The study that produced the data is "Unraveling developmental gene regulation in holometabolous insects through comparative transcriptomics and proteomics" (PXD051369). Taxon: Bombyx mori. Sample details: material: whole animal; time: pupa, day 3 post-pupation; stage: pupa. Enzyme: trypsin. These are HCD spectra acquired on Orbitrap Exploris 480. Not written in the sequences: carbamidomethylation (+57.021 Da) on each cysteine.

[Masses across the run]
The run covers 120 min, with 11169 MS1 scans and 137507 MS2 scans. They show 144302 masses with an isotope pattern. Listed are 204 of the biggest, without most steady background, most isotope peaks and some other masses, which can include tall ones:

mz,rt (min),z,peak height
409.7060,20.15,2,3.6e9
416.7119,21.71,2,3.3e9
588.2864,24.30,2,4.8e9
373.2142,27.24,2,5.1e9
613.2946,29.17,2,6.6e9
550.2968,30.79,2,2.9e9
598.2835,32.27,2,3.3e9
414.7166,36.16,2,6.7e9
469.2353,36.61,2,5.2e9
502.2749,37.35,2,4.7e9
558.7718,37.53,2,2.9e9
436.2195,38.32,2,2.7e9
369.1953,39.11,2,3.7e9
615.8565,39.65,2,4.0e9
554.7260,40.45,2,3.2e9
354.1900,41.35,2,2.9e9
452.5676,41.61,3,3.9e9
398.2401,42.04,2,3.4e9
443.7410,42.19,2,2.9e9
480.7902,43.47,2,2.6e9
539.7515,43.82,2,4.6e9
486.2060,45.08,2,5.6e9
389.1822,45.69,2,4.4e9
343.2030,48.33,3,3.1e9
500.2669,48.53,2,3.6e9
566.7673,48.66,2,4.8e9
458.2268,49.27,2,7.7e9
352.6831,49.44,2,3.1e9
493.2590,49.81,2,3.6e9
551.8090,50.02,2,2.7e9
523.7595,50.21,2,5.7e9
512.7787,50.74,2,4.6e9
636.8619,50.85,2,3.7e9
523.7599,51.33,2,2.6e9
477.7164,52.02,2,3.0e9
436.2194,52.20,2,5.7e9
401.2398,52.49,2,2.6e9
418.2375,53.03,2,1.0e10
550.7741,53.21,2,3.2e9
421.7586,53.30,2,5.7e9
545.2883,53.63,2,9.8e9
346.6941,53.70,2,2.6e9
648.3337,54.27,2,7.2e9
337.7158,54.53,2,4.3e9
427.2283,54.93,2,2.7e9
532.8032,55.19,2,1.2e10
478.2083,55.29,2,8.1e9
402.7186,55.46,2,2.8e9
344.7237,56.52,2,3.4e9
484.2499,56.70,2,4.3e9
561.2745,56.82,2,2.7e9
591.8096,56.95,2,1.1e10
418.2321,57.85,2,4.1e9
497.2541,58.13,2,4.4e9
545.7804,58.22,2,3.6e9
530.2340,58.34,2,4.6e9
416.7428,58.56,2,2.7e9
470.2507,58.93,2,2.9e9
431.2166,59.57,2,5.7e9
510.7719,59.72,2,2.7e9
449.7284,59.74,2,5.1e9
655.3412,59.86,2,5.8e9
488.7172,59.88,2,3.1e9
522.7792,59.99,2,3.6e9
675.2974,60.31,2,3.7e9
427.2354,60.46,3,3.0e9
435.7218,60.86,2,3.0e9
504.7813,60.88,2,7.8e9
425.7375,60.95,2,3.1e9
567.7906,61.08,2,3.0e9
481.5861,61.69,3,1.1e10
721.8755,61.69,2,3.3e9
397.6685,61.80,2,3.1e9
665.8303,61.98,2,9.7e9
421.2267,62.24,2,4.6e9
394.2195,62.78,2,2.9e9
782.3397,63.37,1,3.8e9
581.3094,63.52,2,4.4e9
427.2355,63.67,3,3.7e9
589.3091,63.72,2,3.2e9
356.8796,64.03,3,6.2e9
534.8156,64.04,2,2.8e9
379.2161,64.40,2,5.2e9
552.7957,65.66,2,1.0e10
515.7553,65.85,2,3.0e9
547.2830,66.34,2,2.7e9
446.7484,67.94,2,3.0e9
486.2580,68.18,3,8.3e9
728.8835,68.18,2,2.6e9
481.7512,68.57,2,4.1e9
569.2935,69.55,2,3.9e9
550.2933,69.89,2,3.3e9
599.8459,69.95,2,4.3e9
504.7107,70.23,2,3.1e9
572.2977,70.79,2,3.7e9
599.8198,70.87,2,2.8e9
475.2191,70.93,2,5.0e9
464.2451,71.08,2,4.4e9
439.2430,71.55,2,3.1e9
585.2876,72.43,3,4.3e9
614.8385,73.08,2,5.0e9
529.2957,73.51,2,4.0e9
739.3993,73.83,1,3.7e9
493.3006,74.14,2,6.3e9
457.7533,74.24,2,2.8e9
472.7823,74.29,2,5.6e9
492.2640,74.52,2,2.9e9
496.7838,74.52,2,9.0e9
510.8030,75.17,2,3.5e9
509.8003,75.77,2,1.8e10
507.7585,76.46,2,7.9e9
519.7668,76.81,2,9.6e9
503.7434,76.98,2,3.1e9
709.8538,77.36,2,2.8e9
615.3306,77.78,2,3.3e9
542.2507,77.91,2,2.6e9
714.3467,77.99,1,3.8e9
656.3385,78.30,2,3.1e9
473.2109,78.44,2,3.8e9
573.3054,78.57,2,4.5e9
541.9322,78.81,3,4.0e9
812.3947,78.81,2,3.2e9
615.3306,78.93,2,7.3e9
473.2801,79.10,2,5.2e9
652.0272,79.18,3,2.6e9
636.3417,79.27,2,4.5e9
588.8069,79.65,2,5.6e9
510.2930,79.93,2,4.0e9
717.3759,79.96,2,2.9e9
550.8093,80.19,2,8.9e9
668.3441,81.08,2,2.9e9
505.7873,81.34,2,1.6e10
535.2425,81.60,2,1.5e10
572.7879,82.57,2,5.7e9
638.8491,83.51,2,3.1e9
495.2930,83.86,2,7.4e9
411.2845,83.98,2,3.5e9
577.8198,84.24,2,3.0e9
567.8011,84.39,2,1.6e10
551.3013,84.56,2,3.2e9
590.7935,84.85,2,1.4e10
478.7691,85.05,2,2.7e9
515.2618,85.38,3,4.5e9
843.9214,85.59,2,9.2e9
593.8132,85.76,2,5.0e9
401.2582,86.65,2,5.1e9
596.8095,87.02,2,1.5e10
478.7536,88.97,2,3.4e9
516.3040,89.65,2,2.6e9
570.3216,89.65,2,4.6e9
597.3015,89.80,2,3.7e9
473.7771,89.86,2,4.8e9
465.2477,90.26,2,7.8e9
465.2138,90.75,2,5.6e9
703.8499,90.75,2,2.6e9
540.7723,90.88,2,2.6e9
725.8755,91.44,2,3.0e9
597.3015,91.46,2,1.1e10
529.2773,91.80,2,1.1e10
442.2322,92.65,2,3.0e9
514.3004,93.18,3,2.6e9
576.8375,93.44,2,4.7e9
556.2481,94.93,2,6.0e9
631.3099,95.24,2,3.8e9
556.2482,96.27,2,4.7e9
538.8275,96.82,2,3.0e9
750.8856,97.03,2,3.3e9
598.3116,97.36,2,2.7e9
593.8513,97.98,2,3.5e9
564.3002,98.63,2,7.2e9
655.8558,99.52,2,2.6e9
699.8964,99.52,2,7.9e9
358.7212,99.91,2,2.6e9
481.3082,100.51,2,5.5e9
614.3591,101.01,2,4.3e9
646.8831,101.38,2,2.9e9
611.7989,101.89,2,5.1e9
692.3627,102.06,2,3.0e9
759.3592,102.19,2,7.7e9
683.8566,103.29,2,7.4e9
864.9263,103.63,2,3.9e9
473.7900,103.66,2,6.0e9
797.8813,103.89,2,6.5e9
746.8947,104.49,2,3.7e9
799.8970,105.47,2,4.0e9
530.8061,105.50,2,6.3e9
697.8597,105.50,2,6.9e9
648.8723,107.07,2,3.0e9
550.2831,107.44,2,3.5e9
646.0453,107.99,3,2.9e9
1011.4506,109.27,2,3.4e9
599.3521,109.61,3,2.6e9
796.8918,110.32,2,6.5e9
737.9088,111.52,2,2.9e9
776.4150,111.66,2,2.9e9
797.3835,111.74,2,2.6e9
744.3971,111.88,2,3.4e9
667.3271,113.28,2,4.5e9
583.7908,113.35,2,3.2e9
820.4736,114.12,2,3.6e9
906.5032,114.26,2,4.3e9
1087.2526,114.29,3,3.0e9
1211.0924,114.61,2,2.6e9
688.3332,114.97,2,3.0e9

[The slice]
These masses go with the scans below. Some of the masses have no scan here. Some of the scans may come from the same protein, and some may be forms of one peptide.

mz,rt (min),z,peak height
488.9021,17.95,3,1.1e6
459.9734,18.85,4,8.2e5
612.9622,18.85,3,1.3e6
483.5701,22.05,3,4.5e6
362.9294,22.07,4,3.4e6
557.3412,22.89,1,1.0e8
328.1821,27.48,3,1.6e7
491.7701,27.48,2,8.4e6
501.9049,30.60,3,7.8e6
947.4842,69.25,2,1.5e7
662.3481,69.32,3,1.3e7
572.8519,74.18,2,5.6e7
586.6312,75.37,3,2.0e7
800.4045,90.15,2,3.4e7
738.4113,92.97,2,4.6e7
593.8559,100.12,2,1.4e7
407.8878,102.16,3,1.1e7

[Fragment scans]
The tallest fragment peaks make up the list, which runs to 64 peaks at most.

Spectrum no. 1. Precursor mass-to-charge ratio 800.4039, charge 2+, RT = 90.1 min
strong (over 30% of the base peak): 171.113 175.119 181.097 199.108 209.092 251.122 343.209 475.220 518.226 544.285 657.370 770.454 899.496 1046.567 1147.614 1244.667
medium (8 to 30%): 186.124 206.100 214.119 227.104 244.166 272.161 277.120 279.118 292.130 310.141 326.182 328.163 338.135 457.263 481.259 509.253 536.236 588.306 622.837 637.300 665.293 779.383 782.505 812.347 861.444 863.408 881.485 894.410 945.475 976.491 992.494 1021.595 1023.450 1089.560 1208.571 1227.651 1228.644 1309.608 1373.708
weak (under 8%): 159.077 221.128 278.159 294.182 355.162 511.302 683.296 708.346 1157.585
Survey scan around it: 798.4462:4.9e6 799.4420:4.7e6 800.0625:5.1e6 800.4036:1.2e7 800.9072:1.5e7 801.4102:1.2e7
Match: EPEPTFEILSNPAR
Confidence: 0.99
From: 26S proteasome non-ATPase regulatory subunit 1 (A0A8R2AM35)
Peak labels: y1 at 175.119; a2 at 199.108; b2-H2O at 209.092; b2 at 227.104; int FE at 277.120; y3-NH3 at 326.182; b3-H2O at 338.135; y3 at 343.209; int EPTF at 475.220; b5-H2O at 536.236; y5 at 544.285; int PTFEI at 588.306; y11(2+) at 622.837; y6 at 657.370; y7 at 770.454; b7-H2O at 812.347; y8-H2O at 881.485; y8 at 899.496; y9 at 1046.567; y10 at 1147.614; y11-NH3 at 1227.651; y11-NH3 iso1 at 1228.644; y11 at 1244.667; y12 at 1373.708

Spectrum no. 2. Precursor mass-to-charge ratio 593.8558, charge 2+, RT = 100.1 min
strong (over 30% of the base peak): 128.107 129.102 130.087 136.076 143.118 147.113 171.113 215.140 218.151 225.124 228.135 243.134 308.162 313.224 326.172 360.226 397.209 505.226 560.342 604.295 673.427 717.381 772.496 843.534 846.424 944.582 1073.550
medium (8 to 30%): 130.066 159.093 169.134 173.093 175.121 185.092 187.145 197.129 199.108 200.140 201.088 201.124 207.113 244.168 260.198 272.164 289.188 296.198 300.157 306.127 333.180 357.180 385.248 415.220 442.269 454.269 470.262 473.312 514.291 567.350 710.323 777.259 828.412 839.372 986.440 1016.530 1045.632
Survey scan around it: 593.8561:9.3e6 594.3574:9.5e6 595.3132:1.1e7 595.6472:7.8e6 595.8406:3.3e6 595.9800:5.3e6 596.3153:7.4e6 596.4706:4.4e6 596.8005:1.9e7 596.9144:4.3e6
Match: [+42.0106]-VTTAVLSIAAAK
Confidence: 0.90
From: 26S proteasome non-ATPase regulatory subunit 1 (A0A8R2AM35)
Peak labels: y1-H2O at 129.102; y1-NH3 at 130.087; int AV-CO at 143.118; y1 at 147.113; int AV at 171.113; int TA at 173.093; y2-H2O at 200.140; y2-NH3 at 201.124; a2 at 215.140; y2 at 218.151; b2-H2O at 225.124; b2 at 243.134; y3-NH3 at 272.164; y3 at 289.188; b3-H2O at 326.172; y4 at 360.226; int TAVL at 385.248; b4-H2O at 397.209; b4 at 415.220; y5 at 473.312; b5 at 514.291; y6 at 560.342; y7 at 673.427; y8 at 772.496; y9 at 843.534; y10 at 944.582; y11 at 1045.632

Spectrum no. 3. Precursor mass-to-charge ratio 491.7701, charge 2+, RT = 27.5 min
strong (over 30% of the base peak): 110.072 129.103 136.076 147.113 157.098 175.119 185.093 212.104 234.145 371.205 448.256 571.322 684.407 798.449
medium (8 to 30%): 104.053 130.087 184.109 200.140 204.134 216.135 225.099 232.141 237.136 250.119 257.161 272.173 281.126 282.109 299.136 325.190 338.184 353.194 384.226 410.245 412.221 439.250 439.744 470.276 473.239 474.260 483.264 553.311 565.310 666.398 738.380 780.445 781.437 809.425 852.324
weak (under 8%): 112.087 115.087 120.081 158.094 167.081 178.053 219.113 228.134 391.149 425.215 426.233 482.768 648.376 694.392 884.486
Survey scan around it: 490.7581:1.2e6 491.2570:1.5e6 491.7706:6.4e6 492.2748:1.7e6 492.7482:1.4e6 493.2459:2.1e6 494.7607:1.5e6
Match: SPNITVHSK
Confidence: 0.99
From: 26S proteasome non-ATPase regulatory subunit 1 (A0A8R2AM35)
Peak labels: Imm-H at 110.072; y1-H2O at 129.103; y1-NH3 at 130.087; y1 at 147.113; a2 at 157.098; b2-H2O at 167.081; int PN-CO at 184.109; b2 at 185.093; int NI-CO at 200.140; int PN at 212.104; y2-H2O at 216.135; int HS at 225.099; int NI at 228.134; y2 at 234.145; int VH at 237.136; b3-H2O at 281.126; b3-NH3 at 282.109; b3 at 299.136; int PNI at 325.190; int TVH at 338.184; y3-H2O at 353.194; y3 at 371.205; a4 at 384.226; b4 at 412.221; int TVHS at 425.215; int PNIT at 426.233; y8-H2O(2+) at 439.250; y8-NH3(2+) at 439.744; y8(2+) at 448.256; y4 at 470.276; precursor-H2O(2+) at 482.768; y5-H2O at 553.311; y5 at 571.322; y6-H2O at 666.398; y6 at 684.407; y7-H2O at 780.445; y7 at 798.449

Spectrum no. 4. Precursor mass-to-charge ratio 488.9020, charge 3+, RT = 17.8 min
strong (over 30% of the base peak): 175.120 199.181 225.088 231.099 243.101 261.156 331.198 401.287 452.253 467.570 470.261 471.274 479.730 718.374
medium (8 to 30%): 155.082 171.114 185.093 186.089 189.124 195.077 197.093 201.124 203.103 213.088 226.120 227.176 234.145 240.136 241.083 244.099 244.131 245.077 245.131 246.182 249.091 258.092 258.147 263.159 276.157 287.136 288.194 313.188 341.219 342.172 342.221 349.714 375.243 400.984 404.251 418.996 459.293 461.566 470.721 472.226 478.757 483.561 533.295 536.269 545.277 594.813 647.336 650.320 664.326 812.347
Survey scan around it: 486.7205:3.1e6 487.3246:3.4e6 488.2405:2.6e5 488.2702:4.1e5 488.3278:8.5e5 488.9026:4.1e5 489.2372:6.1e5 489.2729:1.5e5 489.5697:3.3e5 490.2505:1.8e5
Match: M[+15.9949]EVDEEEKKPSK
Confidence: 0.90
From: 26S proteasome non-ATPase regulatory subunit 1 (A0A8R2AM35)
Peak labels: b2-CH4SO at 213.088; y2 at 234.145; a2 at 249.091; y3-H2O at 313.188; y3 at 331.198; y6-H2O(2+) at 349.714; y4 at 459.293; precursor-CH4SO(3+) at 467.570; y8-H2O(2+) at 478.757; y9-H2O(2+) at 536.269; y9(2+) at 545.277; y10(2+) at 594.813; y11-H2O(2+) at 650.320

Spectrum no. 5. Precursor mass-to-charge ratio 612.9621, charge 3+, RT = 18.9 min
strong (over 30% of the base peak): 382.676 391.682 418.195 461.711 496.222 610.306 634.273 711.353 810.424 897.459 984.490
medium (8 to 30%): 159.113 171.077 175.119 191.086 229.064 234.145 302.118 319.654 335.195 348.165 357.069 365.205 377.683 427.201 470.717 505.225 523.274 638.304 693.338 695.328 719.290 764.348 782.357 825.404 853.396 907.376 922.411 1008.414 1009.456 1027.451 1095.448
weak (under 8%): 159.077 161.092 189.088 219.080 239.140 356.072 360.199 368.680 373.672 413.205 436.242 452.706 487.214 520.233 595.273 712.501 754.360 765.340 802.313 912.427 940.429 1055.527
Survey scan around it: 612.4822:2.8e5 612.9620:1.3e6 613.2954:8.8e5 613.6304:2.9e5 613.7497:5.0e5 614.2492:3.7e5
Match: RAHGTDGSASSVTSSTTSK
Confidence: 0.99
From: 26S proteasome non-ATPase regulatory subunit 1 (A0A8R2AM35)
Peak labels: int GT at 159.077; int TS-CO at 161.092; int TS-H2O at 171.077; int TS at 189.088; y2 at 234.145; b6(2+) at 319.654; y3 at 335.195; b7(2+) at 348.165; b3 at 365.205; b8-H2O(2+) at 382.676; b8(2+) at 391.682; b9-H2O(2+) at 418.195; b9(2+) at 427.201; y4 at 436.242; b10-H2O(2+) at 461.711; b10(2+) at 470.717; b11-H2O(2+) at 505.225; b5 at 523.274; y6 at 610.306; b6 at 638.304; y7-H2O at 693.338; b7 at 695.328; y7 at 711.353; a8 at 754.360; b8-H2O at 764.348; b8-NH3 at 765.340; b8 at 782.357; y8 at 810.424; a9 at 825.404; b9 at 853.396; y9 at 897.459; a10 at 912.427; b10-H2O at 922.411; b10 at 940.429; y10 at 984.490; b11-H2O at 1009.456; b11 at 1027.451; y11 at 1055.527

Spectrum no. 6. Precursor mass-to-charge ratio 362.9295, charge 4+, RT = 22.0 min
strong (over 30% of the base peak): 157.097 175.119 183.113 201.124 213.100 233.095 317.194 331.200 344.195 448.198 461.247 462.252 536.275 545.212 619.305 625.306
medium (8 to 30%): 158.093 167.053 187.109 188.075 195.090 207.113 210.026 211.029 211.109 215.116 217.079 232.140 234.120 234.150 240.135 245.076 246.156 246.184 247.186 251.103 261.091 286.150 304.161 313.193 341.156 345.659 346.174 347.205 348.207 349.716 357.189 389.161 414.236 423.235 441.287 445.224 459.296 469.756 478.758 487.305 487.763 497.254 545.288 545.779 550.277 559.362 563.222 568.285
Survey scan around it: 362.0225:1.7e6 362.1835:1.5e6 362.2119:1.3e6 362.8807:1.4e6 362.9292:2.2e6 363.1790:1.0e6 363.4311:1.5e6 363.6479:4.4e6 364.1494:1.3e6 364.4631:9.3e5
Match: MEVDEEEKKPSK
Confidence: 0.90
From: 26S proteasome non-ATPase regulatory subunit 1 (A0A8R2AM35)
Peak labels: y3-H2O(2+) at 157.097; a2 at 233.095; b2 at 261.091; y3-H2O at 313.193; y3 at 331.200; y6-H2O(2+) at 349.716; y7-H2O(2+) at 414.236; y7(2+) at 423.235; y4-H2O at 441.287; y4 at 459.296; y8-H2O(2+) at 478.758; y8(2+) at 487.763; y9-H2O(2+) at 536.275

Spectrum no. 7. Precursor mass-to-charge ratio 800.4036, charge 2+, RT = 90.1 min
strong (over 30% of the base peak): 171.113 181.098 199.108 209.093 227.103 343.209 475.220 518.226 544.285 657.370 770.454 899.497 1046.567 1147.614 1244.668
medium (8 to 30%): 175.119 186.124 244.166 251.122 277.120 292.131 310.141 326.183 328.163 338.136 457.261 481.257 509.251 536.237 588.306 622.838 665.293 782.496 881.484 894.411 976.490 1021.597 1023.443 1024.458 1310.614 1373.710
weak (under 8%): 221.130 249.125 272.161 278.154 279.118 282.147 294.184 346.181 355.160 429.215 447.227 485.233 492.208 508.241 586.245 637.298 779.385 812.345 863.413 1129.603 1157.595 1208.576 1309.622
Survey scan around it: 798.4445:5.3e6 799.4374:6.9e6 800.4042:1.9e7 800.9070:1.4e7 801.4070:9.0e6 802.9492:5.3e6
Same precursor as scan 1 and at about the same time. Recurring here: scan 1's y6, y7, y8, y9, y10, y11, y11(2+) and y12.
Match: EPEPTFEILSNPAR
Confidence: 0.99
From: 26S proteasome non-ATPase regulatory subunit 1 (A0A8R2AM35)
Peak labels: y1 at 175.119; a2 at 199.108; b2-H2O at 209.093; int TF-CO at 221.130; b2 at 227.103; int TF at 249.125; int FE at 277.120; y3-NH3 at 326.183; b3-H2O at 338.136; y3 at 343.209; int EPTF at 475.220; b5-H2O at 536.237; y5 at 544.285; int PTFEI at 588.306; y11(2+) at 622.838; y6 at 657.370; y7 at 770.454; b7-H2O at 812.345; y8-H2O at 881.484; y8 at 899.497; y9 at 1046.567; y10-H2O at 1129.603; y10 at 1147.614; y11 at 1244.668; y12 at 1373.710

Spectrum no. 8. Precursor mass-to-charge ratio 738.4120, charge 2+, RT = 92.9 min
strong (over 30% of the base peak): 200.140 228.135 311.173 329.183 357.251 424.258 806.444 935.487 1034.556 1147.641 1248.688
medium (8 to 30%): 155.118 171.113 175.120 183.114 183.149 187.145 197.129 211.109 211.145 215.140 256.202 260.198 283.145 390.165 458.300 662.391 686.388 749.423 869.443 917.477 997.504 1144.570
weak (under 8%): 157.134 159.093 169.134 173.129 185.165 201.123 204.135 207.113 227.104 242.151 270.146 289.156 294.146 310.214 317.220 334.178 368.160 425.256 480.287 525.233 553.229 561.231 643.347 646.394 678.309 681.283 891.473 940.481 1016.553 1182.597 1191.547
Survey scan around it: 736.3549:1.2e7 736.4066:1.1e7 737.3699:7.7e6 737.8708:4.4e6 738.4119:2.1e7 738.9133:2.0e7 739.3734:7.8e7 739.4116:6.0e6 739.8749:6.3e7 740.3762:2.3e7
Match: NLTIVEGSGFTPLK
Confidence: 0.99
From: 26S proteasome non-ATPase regulatory subunit 1 (A0A8R2AM35)
Peak labels: int PL-CO at 183.149; int LT-CO at 187.145; int LT-H2O at 197.129; a2 at 200.140; b2-NH3 at 211.109; int PL at 211.145; int LT at 215.140; b2 at 228.135; y2 at 260.198; b3-H2O at 311.173; b3 at 329.183; y3 at 357.251; b4-H2O at 424.258; y4 at 458.300; y6 at 662.391; y7 at 749.423; y8 at 806.444; y9-H2O at 917.477; y9 at 935.487; y10-H2O at 1016.553; y10 at 1034.556; y11 at 1147.641; y12 at 1248.688
Apparently also in the isolation window: VAYFGAPEYYLGK/2 at m/z 739.37, with b2 at 171.113; y2 at 204.135; y3 at 317.220; b3 at 334.178; y4 at 480.287; y5 at 643.347; y7 at 869.443; y8 at 940.481; y9 at 997.504; y10 at 1144.570

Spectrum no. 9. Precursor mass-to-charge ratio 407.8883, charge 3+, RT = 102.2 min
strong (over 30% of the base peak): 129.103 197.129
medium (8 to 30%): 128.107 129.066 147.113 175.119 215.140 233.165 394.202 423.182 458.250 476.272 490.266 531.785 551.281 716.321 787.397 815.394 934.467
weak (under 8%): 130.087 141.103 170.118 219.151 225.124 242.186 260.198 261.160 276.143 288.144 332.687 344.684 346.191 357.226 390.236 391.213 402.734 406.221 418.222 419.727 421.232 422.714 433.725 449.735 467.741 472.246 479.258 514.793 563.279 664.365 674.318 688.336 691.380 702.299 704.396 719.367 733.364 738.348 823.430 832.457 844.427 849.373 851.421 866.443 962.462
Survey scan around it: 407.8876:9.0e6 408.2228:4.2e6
Match: no peptide assigned

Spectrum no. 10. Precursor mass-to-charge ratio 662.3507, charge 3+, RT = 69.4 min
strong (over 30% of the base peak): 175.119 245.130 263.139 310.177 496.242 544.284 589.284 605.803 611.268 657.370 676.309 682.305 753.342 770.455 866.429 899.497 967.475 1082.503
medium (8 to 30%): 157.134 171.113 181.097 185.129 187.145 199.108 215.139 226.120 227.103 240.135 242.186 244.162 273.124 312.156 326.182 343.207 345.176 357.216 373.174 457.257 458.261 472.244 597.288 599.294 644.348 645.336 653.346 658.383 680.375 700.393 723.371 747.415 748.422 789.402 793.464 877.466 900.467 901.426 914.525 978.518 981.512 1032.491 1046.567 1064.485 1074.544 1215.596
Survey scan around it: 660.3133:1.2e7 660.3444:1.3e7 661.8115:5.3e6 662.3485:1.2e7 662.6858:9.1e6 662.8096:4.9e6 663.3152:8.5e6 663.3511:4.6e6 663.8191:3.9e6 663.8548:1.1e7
Relative to scan 1, the neutral mass is about 385.24 Da heavier. Recurring here: scan 1's y1, y3, y5, y6, y7, y8 and y9.
Match: EKKEPEPTFEILSNPAR
Confidence: 0.99
From: 26S proteasome non-ATPase regulatory subunit 1 (A0A8R2AM35)
Peak labels: y1 at 175.119; b2-H2O at 240.135; y3-NH3 at 326.182; y3 at 343.207; y4 at 457.257; y5 at 544.284; b10-H2O(2+) at 599.294; y6 at 657.370; b6-H2O at 723.371; y7 at 770.455; y8 at 899.497; y9 at 1046.567; b10 at 1215.596

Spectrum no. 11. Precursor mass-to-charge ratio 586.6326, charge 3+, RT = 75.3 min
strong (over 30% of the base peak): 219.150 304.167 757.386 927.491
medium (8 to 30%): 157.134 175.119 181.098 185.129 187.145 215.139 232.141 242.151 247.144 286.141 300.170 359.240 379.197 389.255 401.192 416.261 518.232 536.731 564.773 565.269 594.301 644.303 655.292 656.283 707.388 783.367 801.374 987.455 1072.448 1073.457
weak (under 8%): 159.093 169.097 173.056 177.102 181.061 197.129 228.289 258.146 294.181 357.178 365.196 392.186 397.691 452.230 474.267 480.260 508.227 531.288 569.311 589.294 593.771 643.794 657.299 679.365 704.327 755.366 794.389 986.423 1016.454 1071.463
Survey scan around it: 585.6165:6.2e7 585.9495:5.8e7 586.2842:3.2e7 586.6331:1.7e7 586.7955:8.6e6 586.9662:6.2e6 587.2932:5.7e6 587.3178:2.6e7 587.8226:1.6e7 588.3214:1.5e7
Match: none found
Several fragments fit a peptide of similar m/z: FVGLPEDQIR/2 at m/z 587.32, with y1 at 175.119; b2 at 247.144; b3 at 304.167; y3 at 416.261; y4 at 531.288; y6 at 757.386; y8 at 927.491

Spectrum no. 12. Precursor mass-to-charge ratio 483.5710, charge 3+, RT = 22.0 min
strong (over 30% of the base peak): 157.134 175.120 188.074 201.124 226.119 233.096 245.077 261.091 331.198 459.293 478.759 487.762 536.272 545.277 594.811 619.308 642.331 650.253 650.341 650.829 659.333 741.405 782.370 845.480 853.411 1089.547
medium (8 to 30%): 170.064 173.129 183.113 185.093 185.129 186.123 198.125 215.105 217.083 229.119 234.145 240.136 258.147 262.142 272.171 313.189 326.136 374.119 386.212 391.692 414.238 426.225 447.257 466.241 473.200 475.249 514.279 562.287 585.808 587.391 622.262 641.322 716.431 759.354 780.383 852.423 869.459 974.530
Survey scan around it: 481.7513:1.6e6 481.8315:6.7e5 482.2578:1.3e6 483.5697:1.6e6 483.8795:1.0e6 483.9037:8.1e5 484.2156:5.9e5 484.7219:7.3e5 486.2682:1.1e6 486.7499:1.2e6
The same neutral mass as scan 6, at another charge and at about the same time. Shared peaks include scan 6's b2, y3, y4 and y8(2+).
Match: MEVDEEEKKPSK
Confidence: 0.99
From: 26S proteasome non-ATPase regulatory subunit 1 (A0A8R2AM35)
Peak labels: int PS at 185.093; int EV-CO at 201.124; int VD at 215.105; int DE-CO at 217.083; int EV at 229.119; a2 at 233.096; y2 at 234.145; int EK-H2O at 240.136; int DE at 245.077; int EK at 258.147; b2 at 261.091; y3-H2O at 313.189; y3 at 331.198; int DEE at 374.119; y7-H2O(2+) at 414.238; y4 at 459.293; y8-H2O(2+) at 478.759; y8(2+) at 487.762; y9-H2O(2+) at 536.272; y9(2+) at 545.277; y10-H2O(2+) at 585.808; y5 at 587.391; y10(2+) at 594.811; y11(2+) at 659.333; y6 at 716.431; y7 at 845.480; y8 at 974.530; y9 at 1089.547
Apparently also in the isolation window: LAYGDGKDK/2 at m/z 483.75, with b2 at 185.129; y2 at 262.142; y4 at 447.257; y5 at 562.287; y6 at 619.308; y7 at 782.370; y8 at 853.411

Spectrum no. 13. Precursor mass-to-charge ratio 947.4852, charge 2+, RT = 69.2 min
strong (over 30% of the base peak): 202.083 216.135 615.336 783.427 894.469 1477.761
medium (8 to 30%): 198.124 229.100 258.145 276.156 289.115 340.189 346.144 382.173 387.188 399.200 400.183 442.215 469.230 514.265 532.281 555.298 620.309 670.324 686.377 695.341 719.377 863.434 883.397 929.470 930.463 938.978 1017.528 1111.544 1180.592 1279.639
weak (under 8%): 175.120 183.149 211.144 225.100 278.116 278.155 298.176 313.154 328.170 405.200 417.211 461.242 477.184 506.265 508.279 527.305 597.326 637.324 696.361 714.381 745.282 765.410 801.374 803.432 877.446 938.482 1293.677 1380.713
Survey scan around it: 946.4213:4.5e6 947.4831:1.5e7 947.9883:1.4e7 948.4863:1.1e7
Match: SNSKPSLYAYPAPLEEK
Confidence: 0.99
From: 26S proteasome non-ATPase regulatory subunit 1 (A0A8R2AM35)
Peak labels: int PL-CO at 183.149; int SK-H2O at 198.124; b2 at 202.083; int PL at 211.144; int SK at 216.135; y2-H2O at 258.145; y2 at 276.156; b3 at 289.115; int PSL at 298.176; int PLE at 340.189; y3-H2O at 387.188; b4-H2O at 399.200; b4-NH3 at 400.183; y3 at 405.200; b4 at 417.211; int PSLY at 461.242; int PLEE at 469.230; int PAPLE at 508.279; b5 at 514.265; int PSLYA at 532.281; y5-H2O at 597.326; y5 at 615.336; int PAPLEE at 637.324; y6 at 686.377; int PSLYAY at 695.341; b7 at 714.381; y7-H2O at 765.410; y7 at 783.427; y14(2+) at 803.432; b8 at 877.446; y8-NH3 at 929.470; b9-H2O at 930.463; precursor-H2O(2+) at 938.482; precursor-NH3(2+) at 938.978; y9 at 1017.528; b10 at 1111.544; y10 at 1180.592; b12 at 1279.639; y11 at 1293.677; y12 at 1380.713; y13 at 1477.761

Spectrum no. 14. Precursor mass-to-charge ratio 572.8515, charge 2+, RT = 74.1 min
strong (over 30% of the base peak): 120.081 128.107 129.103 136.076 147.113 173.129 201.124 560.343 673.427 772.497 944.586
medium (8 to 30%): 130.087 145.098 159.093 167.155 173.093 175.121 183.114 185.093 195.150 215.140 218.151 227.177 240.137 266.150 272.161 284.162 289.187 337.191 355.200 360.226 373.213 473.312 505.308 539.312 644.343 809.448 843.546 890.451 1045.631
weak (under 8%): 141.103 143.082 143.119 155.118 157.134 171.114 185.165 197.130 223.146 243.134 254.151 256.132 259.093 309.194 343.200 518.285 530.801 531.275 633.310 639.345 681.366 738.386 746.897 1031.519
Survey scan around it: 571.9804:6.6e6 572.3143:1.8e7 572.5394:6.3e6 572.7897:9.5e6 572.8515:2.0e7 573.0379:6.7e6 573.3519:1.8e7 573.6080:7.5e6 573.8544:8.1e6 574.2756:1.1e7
Compared with scan 2, this peptide measures about 42.01 Da lighter. Recurring here: that scan's y3, y4, y5, y6, y7, y8, y10 and y11. Shifted by that mass: that scan's b2 to 201.124, b4 to 373.213.
Match: VTTAVLSIAAAK
Confidence: 0.99
From: 26S proteasome non-ATPase regulatory subunit 1 (A0A8R2AM35)
Peak labels: y1-H2O at 129.103; y1-NH3 at 130.087; int AA at 143.082; int AV-CO at 143.119; int TA-CO at 145.098; y1 at 147.113; int AV at 171.114; int TA at 173.093; a2 at 173.129; b2-H2O at 183.114; b2 at 201.124; y2 at 218.151; y3-NH3 at 272.161; b3-H2O at 284.162; y3 at 289.187; y4-NH3 at 343.200; b4-H2O at 355.200; y4 at 360.226; b4 at 373.213; y5 at 473.312; y6 at 560.343; y7 at 673.427; y8 at 772.497; y10 at 944.586; y11 at 1045.631

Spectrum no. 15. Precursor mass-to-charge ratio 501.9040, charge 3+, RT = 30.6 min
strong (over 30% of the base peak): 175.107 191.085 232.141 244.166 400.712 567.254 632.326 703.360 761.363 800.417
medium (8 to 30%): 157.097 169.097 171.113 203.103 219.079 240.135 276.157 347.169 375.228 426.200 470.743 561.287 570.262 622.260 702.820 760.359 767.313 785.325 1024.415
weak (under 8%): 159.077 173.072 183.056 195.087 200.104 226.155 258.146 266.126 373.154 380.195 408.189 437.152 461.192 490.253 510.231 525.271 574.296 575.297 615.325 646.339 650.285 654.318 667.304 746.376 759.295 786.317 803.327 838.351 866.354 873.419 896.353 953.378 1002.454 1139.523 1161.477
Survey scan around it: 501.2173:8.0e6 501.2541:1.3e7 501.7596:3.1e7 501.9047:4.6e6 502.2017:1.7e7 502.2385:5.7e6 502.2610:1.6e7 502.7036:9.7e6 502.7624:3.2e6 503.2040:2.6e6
Match: no reliable match
Several fragments fit a peptide of similar m/z: TTPAAADVEK/2 at m/z 501.76, with b2 at 203.103; y2 at 276.157; y4 at 490.253; y5 at 561.287; y6 at 632.326; y7 at 703.360; y8 at 800.417

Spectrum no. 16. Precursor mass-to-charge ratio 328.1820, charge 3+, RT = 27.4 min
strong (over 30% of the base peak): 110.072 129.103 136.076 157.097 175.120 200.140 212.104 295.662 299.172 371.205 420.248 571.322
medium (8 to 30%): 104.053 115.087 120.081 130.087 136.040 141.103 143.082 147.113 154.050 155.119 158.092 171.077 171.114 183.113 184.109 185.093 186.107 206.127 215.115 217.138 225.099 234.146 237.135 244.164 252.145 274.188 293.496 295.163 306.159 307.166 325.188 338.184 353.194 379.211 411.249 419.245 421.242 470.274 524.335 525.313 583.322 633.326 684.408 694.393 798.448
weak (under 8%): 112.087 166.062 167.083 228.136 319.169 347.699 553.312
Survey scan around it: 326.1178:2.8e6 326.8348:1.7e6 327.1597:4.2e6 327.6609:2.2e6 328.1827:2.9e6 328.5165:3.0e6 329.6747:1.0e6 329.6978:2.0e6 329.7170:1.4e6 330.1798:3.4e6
Same neutral mass as scan 3, in a different charge state and at about the same time. Shared peaks include scan 3's b2, y1, y2, y3, y4, y5, y6 and y7.
Match: SPNITVHSK
Confidence: 0.99
From: 26S proteasome non-ATPase regulatory subunit 1 (A0A8R2AM35)
Peak labels: Imm-H at 110.072; y1-H2O at 129.103; y1-NH3 at 130.087; y1 at 147.113; a2 at 157.097; b2-H2O at 167.083; b2 at 185.093; y3(2+) at 186.107; y2 at 234.146; y8(3+) at 299.172; int PNI at 325.188; int TVH at 338.184; y3-H2O at 353.194; y3 at 371.205; y4 at 470.274; y5-H2O at 553.312; y5 at 571.322; y6 at 684.408; y7 at 798.448

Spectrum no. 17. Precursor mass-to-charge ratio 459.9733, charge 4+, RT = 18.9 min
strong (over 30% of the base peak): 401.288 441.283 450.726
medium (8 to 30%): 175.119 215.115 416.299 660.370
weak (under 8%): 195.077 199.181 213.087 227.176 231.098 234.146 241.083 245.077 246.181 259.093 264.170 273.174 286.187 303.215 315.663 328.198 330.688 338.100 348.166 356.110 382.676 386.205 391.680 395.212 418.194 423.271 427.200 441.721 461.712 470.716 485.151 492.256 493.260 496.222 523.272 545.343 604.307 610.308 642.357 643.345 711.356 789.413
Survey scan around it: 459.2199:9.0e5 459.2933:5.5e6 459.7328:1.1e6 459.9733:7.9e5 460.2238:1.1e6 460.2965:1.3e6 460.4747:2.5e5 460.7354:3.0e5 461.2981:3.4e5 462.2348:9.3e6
The same neutral mass and time as scan 5, whose b5, b7(2+), b8(2+), b9(2+), b10(2+), y2, y6 and y7 are here too. So this is probably the same peptide, although on its own this scan gives no match.
Match: unknown

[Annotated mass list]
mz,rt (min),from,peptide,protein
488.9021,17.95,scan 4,M[+15.9949]EVDEEEKKPSK,26S proteasome non-ATPase regulatory subunit 1 (A0A8R2AM35)
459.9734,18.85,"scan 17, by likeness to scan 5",RAHGTDGSASSVTSSTTSK,26S proteasome non-ATPase regulatory subunit 1 (A0A8R2AM35)
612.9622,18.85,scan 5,RAHGTDGSASSVTSSTTSK,26S proteasome non-ATPase regulatory subunit 1 (A0A8R2AM35)
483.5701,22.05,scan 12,MEVDEEEKKPSK,26S proteasome non-ATPase regulatory subunit 1 (A0A8R2AM35)
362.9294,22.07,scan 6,MEVDEEEKKPSK,26S proteasome non-ATPase regulatory subunit 1 (A0A8R2AM35)
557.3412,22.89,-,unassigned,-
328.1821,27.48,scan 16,SPNITVHSK,26S proteasome non-ATPase regulatory subunit 1 (A0A8R2AM35)
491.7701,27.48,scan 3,SPNITVHSK,26S proteasome non-ATPase regulatory subunit 1 (A0A8R2AM35)
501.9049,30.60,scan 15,unassigned,-
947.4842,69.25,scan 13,SNSKPSLYAYPAPLEEK,26S proteasome non-ATPase regulatory subunit 1 (A0A8R2AM35)
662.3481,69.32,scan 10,EKKEPEPTFEILSNPAR,26S proteasome non-ATPase regulatory subunit 1 (A0A8R2AM35)
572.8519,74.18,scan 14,VTTAVLSIAAAK,26S proteasome non-ATPase regulatory subunit 1 (A0A8R2AM35)
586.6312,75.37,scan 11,unassigned,-
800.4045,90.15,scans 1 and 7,EPEPTFEILSNPAR,26S proteasome non-ATPase regulatory subunit 1 (A0A8R2AM35)
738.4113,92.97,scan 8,NLTIVEGSGFTPLK,26S proteasome non-ATPase regulatory subunit 1 (A0A8R2AM35)
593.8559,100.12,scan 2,[+42.0106]-VTTAVLSIAAAK,26S proteasome non-ATPase regulatory subunit 1 (A0A8R2AM35)
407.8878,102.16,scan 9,unassigned,-

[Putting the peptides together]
- Scans 1, 2, 3, 4, 5, 6, 7, 8, 10, 12, 13, 14 and 16: 8 peptides of 26S proteasome non-ATPase regulatory subunit 1 (A0A8R2AM35). These scans cover residues 809-825, 833-844, 848-887, 910-926 and 934-947 of its 995 residues.